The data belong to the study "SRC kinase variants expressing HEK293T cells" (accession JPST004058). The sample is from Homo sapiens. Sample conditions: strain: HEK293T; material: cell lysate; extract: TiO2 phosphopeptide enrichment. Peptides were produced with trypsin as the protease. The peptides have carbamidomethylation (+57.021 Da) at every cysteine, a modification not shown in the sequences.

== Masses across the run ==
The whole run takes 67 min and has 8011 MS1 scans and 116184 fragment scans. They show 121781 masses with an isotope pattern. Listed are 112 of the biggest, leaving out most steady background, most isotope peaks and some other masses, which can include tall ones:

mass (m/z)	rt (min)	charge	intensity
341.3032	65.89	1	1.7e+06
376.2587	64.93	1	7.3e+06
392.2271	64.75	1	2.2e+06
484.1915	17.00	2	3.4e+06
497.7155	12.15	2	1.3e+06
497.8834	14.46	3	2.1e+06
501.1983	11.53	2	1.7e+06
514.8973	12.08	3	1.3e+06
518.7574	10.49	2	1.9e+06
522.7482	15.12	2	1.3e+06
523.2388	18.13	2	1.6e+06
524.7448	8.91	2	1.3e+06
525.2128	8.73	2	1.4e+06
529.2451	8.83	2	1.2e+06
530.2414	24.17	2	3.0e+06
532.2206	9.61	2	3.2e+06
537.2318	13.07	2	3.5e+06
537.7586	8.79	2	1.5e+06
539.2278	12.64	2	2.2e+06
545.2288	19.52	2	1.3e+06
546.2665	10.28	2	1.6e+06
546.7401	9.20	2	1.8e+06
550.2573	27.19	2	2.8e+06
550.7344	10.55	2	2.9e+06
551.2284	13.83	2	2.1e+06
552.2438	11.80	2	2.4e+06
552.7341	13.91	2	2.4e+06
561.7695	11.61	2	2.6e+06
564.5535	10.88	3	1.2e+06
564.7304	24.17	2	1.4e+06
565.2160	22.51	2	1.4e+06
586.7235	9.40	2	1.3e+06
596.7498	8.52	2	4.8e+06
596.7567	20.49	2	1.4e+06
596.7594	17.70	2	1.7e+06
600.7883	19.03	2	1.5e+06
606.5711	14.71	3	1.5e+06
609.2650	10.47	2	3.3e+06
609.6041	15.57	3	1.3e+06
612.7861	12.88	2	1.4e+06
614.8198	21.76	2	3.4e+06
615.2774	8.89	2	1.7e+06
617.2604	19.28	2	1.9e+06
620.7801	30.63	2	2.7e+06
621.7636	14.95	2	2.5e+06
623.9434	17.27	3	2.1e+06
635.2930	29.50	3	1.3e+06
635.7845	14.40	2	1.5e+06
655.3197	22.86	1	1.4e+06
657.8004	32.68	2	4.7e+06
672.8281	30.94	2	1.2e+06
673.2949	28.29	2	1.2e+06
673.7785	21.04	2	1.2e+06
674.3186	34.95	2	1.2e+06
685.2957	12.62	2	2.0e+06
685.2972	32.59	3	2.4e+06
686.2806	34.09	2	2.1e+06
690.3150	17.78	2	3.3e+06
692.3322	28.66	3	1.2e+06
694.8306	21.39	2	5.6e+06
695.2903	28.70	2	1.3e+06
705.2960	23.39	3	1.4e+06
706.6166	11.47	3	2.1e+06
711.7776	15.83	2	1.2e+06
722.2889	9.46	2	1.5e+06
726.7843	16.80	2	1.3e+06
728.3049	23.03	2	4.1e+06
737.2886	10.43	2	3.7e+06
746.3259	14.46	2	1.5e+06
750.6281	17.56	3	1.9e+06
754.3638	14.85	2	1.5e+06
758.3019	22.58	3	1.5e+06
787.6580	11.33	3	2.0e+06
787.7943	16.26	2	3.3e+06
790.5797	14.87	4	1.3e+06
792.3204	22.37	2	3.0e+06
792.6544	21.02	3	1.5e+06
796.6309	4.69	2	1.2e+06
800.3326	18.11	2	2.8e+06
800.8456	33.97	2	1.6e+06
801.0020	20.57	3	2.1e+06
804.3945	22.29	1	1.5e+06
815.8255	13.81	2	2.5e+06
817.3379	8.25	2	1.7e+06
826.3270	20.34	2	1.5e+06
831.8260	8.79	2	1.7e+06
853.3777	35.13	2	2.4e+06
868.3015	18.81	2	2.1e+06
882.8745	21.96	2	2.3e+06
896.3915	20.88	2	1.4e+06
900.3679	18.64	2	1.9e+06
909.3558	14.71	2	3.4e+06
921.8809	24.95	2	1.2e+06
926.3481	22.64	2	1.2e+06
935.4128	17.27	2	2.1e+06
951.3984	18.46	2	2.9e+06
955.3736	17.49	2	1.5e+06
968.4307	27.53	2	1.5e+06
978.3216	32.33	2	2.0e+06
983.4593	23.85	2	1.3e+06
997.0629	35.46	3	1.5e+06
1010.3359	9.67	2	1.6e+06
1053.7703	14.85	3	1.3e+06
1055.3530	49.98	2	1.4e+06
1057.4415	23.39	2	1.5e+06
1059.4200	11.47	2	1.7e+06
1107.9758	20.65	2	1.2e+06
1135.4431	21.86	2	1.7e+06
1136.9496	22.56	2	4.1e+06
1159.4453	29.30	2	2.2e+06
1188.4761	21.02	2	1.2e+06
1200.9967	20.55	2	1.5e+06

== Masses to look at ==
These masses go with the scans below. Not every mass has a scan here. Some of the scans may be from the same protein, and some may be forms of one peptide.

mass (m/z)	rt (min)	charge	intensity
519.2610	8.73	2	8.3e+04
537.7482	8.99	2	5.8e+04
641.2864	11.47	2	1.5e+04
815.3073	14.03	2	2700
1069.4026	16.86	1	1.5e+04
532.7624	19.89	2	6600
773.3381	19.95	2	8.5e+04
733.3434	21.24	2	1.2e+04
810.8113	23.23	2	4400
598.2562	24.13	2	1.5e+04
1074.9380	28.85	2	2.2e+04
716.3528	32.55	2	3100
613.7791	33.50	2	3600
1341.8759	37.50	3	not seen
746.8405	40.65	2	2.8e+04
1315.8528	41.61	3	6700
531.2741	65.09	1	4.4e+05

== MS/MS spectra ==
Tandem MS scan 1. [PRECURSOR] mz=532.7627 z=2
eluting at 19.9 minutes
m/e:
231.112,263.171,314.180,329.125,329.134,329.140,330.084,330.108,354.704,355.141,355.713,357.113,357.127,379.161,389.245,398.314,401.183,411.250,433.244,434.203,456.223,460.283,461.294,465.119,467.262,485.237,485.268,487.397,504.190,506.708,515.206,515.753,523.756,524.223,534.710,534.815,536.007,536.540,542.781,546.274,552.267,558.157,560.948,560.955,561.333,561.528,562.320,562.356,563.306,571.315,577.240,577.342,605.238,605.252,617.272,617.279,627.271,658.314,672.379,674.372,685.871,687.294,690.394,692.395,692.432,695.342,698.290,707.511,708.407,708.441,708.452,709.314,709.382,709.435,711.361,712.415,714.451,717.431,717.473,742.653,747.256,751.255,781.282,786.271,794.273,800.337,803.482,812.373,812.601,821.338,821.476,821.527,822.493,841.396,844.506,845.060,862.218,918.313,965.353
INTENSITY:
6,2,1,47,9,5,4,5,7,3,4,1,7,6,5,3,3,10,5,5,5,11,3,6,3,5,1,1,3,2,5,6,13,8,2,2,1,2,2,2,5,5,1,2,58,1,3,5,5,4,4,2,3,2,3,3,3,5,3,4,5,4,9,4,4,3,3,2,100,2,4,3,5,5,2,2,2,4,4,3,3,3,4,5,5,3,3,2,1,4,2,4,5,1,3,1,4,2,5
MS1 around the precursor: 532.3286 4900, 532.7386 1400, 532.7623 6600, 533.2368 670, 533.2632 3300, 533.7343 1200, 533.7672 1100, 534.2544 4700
Likeliest peptide: Y(ph)IFTANKK
Confidence: near certain
Runners-up: none found
Assignments: ANK internal = 314.180 | a2 = 329.125 | y6 2+ = 354.704 | b2 = 357.127 | y3 = 389.245 | y7 2+ = 411.250 | IFTA internal = 433.244 | FTAN internal = 434.203 | y4 = 460.283 | b3 = 504.190 | parent-H2O 2+ = 523.756 | y5 = 561.333 | a4 = 577.240 | b4 = 605.238 | y6-H2O = 690.394 | y6 = 708.407 | y7-H2O = 803.482 | y7 = 821.476

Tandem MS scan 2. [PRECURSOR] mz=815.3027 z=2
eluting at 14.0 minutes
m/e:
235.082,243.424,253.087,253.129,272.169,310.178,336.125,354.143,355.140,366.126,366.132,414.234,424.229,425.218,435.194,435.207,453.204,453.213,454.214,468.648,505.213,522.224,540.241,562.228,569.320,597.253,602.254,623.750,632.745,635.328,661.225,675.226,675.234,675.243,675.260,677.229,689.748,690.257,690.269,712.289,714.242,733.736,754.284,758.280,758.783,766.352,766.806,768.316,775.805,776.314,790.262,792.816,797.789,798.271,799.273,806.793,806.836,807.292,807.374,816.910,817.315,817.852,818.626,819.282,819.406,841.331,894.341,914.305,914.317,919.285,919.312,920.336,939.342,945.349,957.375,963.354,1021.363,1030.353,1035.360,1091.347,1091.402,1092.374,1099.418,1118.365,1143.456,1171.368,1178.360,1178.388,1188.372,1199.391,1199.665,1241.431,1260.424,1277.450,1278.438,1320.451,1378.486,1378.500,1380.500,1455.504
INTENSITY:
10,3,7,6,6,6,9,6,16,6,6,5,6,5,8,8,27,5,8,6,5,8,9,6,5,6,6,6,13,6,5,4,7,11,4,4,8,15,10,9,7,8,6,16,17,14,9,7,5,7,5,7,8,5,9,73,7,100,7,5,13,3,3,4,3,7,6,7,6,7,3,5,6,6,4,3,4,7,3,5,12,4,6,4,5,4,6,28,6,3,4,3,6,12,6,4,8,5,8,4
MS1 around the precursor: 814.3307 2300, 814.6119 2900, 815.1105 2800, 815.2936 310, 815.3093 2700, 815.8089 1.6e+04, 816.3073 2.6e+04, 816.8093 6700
Likeliest peptide: YSDVHNCSY(ph)NYK
Confidence: very likely
Runners-up: none found
Assignments: y2 = 310.178 | b3 = 366.132 | b5 = 602.254 | y9-H2O 2+ = 623.750 | y9 2+ = 632.745 | y10 2+ = 690.257 | b11-NH3 2+ = 733.736 | y5 = 754.284 | parent-NH3 2+ = 806.793 | parent-NH3 2+ 13C = 807.292 | y6 = 914.317 | b8-H2O = 945.349 | b8 = 963.354 | b9-H2O = 1188.372 | b10 = 1320.451

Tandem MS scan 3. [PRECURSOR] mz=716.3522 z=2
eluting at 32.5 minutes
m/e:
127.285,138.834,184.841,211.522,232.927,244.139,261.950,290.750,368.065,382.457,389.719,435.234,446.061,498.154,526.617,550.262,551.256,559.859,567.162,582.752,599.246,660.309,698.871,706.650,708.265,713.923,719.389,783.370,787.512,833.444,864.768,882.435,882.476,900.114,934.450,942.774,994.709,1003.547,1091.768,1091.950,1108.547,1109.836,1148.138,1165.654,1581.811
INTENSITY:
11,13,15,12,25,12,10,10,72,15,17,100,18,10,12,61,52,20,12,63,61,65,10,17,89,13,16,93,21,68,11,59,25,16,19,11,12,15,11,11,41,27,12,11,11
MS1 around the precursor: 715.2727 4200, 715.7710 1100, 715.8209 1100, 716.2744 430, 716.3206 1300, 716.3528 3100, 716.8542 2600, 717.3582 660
Likeliest peptide: LLY(ph)EALVDCKK
Confidence: very likely
Runners-up: none found
Assignments: y3 = 435.234 | y4 = 550.262 | b4 = 599.246 | b6 = 783.370 | y7 = 833.444 | b7 = 882.435

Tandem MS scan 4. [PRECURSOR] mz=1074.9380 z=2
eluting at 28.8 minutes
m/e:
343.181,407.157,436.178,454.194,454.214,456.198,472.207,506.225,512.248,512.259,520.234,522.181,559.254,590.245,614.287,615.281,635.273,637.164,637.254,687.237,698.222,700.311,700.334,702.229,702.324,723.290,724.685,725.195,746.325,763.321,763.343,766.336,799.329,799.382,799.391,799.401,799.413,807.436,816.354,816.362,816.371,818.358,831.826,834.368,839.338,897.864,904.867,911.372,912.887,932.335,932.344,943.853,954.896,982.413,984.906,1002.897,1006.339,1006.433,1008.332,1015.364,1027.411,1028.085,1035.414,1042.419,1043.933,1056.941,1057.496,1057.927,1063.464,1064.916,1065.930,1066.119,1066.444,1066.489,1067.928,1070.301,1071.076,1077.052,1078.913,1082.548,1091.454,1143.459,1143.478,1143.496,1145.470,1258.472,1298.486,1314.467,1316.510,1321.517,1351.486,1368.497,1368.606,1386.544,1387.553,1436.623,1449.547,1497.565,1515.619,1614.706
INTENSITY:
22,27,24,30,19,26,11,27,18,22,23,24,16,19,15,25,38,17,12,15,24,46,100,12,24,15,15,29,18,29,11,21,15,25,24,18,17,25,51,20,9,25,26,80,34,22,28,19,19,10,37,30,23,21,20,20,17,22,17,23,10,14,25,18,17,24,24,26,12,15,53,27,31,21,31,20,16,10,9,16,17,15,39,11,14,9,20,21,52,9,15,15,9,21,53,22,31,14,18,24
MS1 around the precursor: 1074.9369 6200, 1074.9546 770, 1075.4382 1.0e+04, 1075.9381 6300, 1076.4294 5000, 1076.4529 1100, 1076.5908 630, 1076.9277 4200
Likeliest peptide: EGGIDYQAGDTY(ph)VSTSDYK
Confidence: very likely
Runners-up: none found
Assignments: DYQ internal = 407.157 | b5-H2O = 454.194 | b5 = 472.207 | b6 = 635.273 | y6 = 700.311 | b7 = 763.321 | y7 = 799.382 | b8-H2O = 816.354 | b8 = 834.368 | y14 2+ = 839.338 | y8 = 1042.419 | parent-H2O 2+ = 1065.930 | y9 = 1143.459 | y10 = 1258.472 | y11-NH3 = 1298.486 | y12 = 1386.544 | b13 = 1449.547 | y13-NH3 = 1497.565

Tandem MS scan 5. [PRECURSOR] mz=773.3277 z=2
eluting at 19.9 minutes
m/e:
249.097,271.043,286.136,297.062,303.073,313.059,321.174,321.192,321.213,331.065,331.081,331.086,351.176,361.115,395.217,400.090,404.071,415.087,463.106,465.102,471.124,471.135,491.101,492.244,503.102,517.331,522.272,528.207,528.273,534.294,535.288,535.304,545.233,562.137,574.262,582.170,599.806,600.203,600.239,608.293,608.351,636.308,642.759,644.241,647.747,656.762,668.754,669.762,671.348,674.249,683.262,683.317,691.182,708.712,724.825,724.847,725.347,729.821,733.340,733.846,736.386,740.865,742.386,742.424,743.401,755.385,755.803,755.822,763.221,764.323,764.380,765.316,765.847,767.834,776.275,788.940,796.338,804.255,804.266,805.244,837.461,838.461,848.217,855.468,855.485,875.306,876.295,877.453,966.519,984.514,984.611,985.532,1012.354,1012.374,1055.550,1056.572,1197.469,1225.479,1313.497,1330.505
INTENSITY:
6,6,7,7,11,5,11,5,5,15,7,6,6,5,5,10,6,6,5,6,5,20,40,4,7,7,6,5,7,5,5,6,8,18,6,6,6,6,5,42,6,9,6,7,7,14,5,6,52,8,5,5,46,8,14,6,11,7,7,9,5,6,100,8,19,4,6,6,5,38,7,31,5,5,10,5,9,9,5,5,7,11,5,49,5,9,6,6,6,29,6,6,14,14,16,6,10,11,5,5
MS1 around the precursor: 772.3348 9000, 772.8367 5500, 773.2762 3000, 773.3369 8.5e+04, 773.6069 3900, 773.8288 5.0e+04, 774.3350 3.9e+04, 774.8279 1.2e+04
Likeliest peptide: SY(ph)CAEIAHNVSSK
Confidence: near certain
Runners-up: none found
Assignments: a2 = 303.073 | b2-H2O = 313.059 | y3 = 321.174 | b2 = 331.065 | HNV internal = 351.176 | Y(ph)C internal = 404.071 | a3 = 463.106 | b3 = 491.101 | y10 2+ = 528.273 | y5 = 534.294 | b4 = 562.137 | y11 2+ = 608.293 | b11-H2O 2+ = 647.747 | b11 2+ = 656.762 | y6 = 671.348 | b5 = 691.182 | y7-NH3 = 725.347 | y12 2+ = 729.821 | y7 = 742.386 | parent-H2O 2+ = 764.323 | a6 = 776.275 | b6 = 804.266 | y8-H2O = 837.461 | y8 = 855.468 | b7 = 875.306 | y9-H2O = 966.519 | y9 = 984.514 | b8 = 1012.354 | y10 = 1055.550 | b10 = 1225.479

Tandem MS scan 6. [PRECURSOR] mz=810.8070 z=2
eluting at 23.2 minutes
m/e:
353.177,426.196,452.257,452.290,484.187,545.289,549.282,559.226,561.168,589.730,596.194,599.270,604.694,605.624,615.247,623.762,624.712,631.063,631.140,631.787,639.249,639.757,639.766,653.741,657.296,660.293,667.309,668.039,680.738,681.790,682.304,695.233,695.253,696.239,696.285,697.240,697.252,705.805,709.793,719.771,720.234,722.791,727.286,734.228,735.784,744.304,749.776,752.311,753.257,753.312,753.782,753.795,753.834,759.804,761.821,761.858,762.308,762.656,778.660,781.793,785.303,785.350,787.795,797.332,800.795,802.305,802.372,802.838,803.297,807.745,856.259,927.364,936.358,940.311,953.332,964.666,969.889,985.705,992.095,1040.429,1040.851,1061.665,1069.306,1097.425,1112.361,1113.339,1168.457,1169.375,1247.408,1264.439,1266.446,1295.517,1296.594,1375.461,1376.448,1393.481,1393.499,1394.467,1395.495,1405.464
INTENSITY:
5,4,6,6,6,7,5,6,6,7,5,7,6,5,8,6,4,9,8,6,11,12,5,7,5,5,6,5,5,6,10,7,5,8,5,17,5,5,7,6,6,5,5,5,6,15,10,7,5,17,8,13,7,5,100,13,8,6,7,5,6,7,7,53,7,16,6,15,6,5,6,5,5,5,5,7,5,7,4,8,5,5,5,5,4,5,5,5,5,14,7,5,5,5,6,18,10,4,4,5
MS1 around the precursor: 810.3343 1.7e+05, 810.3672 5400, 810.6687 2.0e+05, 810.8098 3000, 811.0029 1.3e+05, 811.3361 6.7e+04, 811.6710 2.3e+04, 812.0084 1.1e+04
Likeliest peptide: NIES(ph)GNEDDDASFK
Confidence: near certain
Runners-up: none found
Assignments: b4-H3PO4 = 426.196 | y4 = 452.257 | y6 = 682.304 | b6 = 695.233 | y12 2+ = 697.240 | y13 2+ = 753.782 | parent-H3PO4 2+ = 761.821 | y7 = 797.332 | parent-NH3 2+ = 802.305 | y9 = 1040.429 | y10 = 1097.425 | b10 = 1169.375 | y11-NH3 = 1247.408 | y11 = 1264.439 | y12-H3PO4 = 1295.517 | y12-H2O = 1375.461 | y12-NH3 = 1376.448 | y12 = 1393.481

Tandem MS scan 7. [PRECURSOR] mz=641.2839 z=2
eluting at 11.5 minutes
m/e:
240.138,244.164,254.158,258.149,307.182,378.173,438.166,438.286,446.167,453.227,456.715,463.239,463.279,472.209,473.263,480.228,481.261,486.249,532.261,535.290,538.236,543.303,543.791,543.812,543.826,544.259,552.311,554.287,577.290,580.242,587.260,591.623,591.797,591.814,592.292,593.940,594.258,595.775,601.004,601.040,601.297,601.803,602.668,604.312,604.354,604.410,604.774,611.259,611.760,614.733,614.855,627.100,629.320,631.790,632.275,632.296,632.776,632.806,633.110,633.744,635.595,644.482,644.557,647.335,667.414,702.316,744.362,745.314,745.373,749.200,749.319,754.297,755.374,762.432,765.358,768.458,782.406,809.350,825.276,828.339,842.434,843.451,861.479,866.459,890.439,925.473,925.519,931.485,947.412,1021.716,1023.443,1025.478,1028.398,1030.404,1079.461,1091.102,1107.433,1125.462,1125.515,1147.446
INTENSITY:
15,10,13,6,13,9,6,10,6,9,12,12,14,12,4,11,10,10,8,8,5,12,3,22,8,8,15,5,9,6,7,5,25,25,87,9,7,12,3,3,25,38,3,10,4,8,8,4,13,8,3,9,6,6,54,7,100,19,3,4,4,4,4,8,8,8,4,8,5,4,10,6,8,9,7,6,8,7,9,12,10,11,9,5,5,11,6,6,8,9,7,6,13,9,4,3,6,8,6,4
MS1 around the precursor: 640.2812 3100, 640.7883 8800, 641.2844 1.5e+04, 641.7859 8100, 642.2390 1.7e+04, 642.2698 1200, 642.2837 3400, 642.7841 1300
Likeliest peptide: RPAEIY(ph)HCR
Confidence: very likely
Runners-up: none found
Assignments: b2 = 254.158 | b3-H2O = 307.182 | y3 = 472.209 | parent-H3PO4 2+ = 592.292 | parent-H2O 2+ = 632.275 | parent-NH3 2+ = 632.776 | b7 = 947.412 | y7 = 1028.398 | b8 = 1107.433 | y8 = 1125.462

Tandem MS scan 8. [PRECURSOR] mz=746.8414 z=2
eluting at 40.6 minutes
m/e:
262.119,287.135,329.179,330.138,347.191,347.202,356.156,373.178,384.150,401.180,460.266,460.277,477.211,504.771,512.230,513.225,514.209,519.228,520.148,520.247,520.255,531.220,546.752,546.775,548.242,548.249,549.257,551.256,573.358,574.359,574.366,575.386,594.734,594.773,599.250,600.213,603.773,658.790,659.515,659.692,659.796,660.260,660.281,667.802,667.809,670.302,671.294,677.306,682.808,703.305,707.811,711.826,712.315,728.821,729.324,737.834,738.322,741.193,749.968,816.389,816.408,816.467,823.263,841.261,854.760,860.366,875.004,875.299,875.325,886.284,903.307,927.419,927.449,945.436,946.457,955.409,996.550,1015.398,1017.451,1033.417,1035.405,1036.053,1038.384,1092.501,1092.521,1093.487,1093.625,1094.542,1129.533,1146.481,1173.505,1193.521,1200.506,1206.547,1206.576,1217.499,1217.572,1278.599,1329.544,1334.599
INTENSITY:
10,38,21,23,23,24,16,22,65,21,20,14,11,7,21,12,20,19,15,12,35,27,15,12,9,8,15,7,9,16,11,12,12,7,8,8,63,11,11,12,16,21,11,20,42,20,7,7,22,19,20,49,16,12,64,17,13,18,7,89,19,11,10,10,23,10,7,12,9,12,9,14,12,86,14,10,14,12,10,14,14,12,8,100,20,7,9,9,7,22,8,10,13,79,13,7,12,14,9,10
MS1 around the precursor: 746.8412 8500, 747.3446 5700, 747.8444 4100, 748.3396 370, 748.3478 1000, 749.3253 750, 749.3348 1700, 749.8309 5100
Likeliest peptide: ASGANFEY(ph)IIAEK
Confidence: near certain
Runners-up: none found
Assignments: NF internal = 262.119 | b4 = 287.135 | y3-H2O = 329.179 | SGAN internal = 330.138 | y3 = 347.191 | b5-NH3 = 384.150 | b5 = 401.180 | y4 = 460.277 | FEY(ph) internal = 520.148 | a6 = 520.247 | b6-NH3 = 531.220 | y8 2+ = 546.752 | b6 = 548.249 | y5 = 573.358 | y9-H2O 2+ = 594.773 | EY(ph)II internal = 599.250 | y9 2+ = 603.773 | y11-H2O 2+ = 658.790 | b7-NH3 = 660.260 | y11 2+ = 667.802 | parent-H2O 2+ = 737.834 | parent-NH3 2+ = 738.322 | y6 = 816.389 | b8-NH3 = 903.307 | y7-H2O = 927.419 | y7 = 945.436 | b9-H2O = 1015.398 | b9 = 1033.417 | y8 = 1092.501 | b10 = 1146.481 | b11-NH3 = 1200.506 | y9 = 1206.547 | b12-NH3 = 1329.544 | y11 = 1334.599

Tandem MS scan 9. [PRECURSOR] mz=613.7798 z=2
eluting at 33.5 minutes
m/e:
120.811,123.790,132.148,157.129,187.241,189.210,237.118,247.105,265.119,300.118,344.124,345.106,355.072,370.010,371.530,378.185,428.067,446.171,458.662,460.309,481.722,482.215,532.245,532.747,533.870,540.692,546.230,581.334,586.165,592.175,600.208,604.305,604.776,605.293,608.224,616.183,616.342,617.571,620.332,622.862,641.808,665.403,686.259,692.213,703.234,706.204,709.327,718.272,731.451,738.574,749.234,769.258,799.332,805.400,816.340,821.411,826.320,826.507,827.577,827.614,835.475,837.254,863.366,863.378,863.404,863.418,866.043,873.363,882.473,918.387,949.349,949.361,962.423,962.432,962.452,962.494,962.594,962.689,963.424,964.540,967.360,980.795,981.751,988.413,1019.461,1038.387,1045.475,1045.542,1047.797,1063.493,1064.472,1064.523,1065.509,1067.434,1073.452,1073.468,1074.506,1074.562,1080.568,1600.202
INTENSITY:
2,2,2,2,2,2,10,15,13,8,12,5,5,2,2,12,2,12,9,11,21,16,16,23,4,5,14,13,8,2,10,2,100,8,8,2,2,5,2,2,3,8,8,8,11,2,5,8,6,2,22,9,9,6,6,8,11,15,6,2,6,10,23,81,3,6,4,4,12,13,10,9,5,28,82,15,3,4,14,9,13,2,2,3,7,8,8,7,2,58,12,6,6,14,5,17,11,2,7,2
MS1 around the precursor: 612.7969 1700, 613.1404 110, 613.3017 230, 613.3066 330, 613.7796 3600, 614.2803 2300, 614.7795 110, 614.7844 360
Likeliest peptide: YTVY(ph)CSLIK
Confidence: near certain
Runners-up: none found
Assignments: b2-H2O = 247.105 | b2 = 265.119 | y4 = 460.309 | y7 2+ = 481.722 | y8 2+ = 532.245 | parent-H2O 2+ = 604.776 | y5 = 620.332 | b5-H2O = 749.234 | y6 = 863.378 | b7-H2O = 949.349 | y7 = 962.432 | b7 = 967.360 | y8-H2O = 1045.475 | y8 = 1063.493

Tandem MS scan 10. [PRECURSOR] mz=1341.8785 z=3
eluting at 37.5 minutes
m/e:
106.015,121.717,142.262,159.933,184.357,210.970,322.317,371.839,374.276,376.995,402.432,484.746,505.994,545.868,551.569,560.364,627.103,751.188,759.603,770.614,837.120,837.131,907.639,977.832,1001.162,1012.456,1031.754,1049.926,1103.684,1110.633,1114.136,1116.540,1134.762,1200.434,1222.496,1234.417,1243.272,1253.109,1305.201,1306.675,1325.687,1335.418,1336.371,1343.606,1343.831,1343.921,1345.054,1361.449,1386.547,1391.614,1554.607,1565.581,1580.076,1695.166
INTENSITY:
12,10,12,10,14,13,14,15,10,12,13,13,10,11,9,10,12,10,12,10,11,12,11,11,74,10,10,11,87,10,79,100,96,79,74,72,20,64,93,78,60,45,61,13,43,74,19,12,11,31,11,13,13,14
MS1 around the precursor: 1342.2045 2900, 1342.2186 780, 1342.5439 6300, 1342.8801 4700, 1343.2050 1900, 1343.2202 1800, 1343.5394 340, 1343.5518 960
Likeliest peptide: unknown

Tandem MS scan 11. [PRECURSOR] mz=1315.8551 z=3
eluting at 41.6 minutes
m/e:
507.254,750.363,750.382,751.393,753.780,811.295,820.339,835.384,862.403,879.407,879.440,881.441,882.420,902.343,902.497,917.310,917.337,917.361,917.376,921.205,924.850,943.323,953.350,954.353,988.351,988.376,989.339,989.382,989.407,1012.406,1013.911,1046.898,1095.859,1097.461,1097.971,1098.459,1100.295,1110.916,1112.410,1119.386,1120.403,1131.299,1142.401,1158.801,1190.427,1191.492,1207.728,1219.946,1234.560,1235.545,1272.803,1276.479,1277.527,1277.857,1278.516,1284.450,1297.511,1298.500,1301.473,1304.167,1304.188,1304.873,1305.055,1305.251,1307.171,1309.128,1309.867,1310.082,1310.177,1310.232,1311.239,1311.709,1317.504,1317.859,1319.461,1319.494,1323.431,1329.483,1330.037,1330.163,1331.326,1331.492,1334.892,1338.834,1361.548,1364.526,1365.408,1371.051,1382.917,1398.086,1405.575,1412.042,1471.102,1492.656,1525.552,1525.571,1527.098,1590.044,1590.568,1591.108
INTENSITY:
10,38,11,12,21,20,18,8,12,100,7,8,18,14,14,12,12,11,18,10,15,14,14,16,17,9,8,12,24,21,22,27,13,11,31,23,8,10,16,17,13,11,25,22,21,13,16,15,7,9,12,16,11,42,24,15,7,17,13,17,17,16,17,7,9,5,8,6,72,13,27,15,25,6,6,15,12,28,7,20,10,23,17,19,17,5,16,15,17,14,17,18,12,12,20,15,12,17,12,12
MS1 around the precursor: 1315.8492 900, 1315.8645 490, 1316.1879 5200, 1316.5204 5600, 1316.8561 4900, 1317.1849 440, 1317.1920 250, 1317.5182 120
Likeliest peptide: EETPPPVEPEEEEDTEDAGLDDW(ox)EAMASDEET(ph)EK selected as M+1
Confidence: likely
Runners-up: EETPPPVEPEEEEDTEDAGLDDWEAM(ox)AS(ph)DEETEK selected as M+1 - long shot
Too few site-determining ions to place the modification firmly.
Assignments, taking the likeliest candidate: b7 = 750.363 | b8 = 879.407 | y7 = 917.310 | y8 = 988.351 | y9 = 1119.386 | y10 = 1190.427 | b11 = 1234.560 | y11-H2O = 1301.473 | y11 = 1319.461 | b13 = 1492.656

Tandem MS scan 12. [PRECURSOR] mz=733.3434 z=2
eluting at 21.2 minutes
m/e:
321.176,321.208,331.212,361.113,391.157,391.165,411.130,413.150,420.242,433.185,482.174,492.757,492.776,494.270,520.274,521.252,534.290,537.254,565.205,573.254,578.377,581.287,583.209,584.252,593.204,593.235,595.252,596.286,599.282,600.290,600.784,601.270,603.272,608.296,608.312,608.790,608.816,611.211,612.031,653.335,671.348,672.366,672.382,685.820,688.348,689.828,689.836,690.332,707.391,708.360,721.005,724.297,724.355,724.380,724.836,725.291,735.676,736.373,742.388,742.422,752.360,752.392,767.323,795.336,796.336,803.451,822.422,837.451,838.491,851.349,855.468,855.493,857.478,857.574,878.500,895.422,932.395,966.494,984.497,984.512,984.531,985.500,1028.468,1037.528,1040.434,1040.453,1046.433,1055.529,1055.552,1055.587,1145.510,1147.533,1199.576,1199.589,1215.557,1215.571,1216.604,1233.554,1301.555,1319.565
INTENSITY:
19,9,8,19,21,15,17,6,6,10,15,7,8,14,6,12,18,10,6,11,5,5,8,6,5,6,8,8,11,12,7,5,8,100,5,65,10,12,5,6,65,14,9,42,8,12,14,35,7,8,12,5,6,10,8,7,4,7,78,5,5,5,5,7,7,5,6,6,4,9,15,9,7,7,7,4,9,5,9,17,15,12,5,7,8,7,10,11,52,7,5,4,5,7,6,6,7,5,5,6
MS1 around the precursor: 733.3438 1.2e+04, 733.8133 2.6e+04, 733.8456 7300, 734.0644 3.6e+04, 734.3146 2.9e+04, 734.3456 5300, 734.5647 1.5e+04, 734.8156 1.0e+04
Against scan 5, this peptide measures about 79.97 Da lighter. Shared peaks include that scan's y3, y5, y6, y7, y8, y9, y10 and y11 2+. Shifted by that mass: scan 5's b3 to 411.130, b4 to 482.174, b5 to 611.211, b6 to 724.297, b7 to 795.336.
Likeliest peptide: SYCAEIAHNVSSK
Confidence: near certain
Runners-up: none found
Assignments: y3 = 321.176 | b3 = 411.130 | y4 = 420.242 | b4 = 482.174 | y9 2+ = 492.757 | y5 = 534.290 | b10 2+ = 573.254 | b5-H2O = 593.204 | y11-H2O 2+ = 599.282 | y11 2+ = 608.296 | b5 = 611.211 | y6-H2O = 653.335 | y6 = 671.348 | y12 2+ = 689.828 | b6 = 724.297 | y7-H2O = 724.380 | parent-NH3 2+ = 724.836 | y7 = 742.388 | b7 = 795.336 | b7 13C = 796.336 | y8-H2O = 837.451 | y8 = 855.468 | b8 = 932.395 | y9-H2O = 966.494 | y9 = 984.512 | y10-H2O = 1037.528 | b9 = 1046.433 | y10 = 1055.552 | b10 = 1145.510 | y11 = 1215.571 | b12-H2O = 1301.555 | b12 = 1319.565

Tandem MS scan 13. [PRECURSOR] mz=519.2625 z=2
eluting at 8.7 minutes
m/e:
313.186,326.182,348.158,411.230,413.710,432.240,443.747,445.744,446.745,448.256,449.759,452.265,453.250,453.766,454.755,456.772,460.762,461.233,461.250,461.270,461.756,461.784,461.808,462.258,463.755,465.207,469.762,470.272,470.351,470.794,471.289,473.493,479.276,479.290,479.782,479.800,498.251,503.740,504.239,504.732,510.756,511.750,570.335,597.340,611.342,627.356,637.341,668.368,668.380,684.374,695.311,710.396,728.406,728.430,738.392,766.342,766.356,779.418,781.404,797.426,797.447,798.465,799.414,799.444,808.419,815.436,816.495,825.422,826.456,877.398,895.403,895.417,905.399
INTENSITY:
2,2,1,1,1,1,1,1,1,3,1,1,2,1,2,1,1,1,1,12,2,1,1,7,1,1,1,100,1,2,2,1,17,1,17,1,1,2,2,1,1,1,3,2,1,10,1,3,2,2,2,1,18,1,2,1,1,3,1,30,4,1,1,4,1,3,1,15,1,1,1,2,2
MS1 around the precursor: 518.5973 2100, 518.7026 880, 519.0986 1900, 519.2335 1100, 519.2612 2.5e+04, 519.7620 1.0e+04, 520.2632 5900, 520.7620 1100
Likeliest peptide: no reliable match

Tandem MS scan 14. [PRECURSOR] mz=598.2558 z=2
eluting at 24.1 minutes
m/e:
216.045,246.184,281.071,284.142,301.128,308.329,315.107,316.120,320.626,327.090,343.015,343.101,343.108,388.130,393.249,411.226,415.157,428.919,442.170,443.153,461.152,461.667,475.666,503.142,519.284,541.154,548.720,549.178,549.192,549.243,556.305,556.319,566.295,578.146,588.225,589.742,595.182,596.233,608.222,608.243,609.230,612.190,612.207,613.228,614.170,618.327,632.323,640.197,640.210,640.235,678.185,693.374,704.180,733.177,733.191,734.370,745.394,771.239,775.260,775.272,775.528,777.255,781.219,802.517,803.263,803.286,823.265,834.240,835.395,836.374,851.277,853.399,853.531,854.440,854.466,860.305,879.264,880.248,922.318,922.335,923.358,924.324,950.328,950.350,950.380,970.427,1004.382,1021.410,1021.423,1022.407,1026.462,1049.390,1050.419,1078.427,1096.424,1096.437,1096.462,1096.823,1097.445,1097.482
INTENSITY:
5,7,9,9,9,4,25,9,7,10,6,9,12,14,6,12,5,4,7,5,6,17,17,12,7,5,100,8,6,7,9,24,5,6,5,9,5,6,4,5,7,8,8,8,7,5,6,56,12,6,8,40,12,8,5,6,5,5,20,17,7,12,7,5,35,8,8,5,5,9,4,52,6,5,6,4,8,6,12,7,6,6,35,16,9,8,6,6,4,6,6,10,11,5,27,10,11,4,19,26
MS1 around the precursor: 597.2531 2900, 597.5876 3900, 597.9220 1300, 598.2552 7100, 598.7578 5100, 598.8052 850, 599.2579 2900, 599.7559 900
Likeliest peptide: VY(ph)CHYFVK
Confidence: near certain
Runners-up: none found
Assignments: y2 = 246.184 | HY internal = 301.128 | a2 = 315.107 | b2 = 343.108 | y3 = 393.249 | b6 2+ = 475.666 | b3 = 503.142 | y7 2+ = 548.720 | y4 = 556.319 | parent-NH3 2+ = 589.742 | b4 = 640.197 | y5 = 693.374 | b5 = 803.263 | y6-NH3 = 836.374 | y6 = 853.399 | a6 = 922.335 | b6 = 950.328 | a7 = 1021.410 | a7 13C = 1022.407 | b7 = 1049.390 | y7 = 1096.437

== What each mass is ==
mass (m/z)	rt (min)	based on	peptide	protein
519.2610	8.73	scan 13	unknown	-
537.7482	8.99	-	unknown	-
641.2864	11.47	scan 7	RPAEIY(ph)HCR	MRPL22
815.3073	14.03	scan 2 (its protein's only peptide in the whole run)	YSDVHNCSY(ph)NYK	ZFAND6 (rests on one peptide)
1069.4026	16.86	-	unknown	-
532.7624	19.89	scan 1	Y(ph)IFTANKK	MED13L
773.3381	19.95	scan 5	SY(ph)CAEIAHNVSSK	RPL32
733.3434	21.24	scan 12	SYCAEIAHNVSSK	RPL32
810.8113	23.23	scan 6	NIES(ph)GNEDDDASFK	EIF5B
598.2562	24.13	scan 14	VY(ph)CHYFVK	MRPL22
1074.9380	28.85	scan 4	EGGIDYQAGDTY(ph)VSTSDYK	CDK13
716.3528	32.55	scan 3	LLY(ph)EALVDCKK	EIF3M
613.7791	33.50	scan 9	YTVY(ph)CSLIK	EIF3M
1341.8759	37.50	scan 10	unknown	-
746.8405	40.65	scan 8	ASGANFEY(ph)IIAEK	ECHS1
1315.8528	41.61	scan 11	EETPPPVEPEEEEDTEDAGLDDW(ox)EAMASDEET(ph)EK selected as M+1 (uncertain)	EIF5B, if the peptide is right
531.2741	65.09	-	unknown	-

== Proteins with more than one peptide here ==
- Scans 3 and 9: 2 peptides of Eukaryotic translation initiation factor 3 subunit M (EIF3M, Q7L2H7). These scans cover residues 121-129 and 167-177 of its 374 residues.
- Scans 7 and 14: 2 peptides of Large ribosomal subunit protein uL22m (MRPL22, Q9NWU5). These scans cover residues 63-71 and 164-171 of its 206 residues.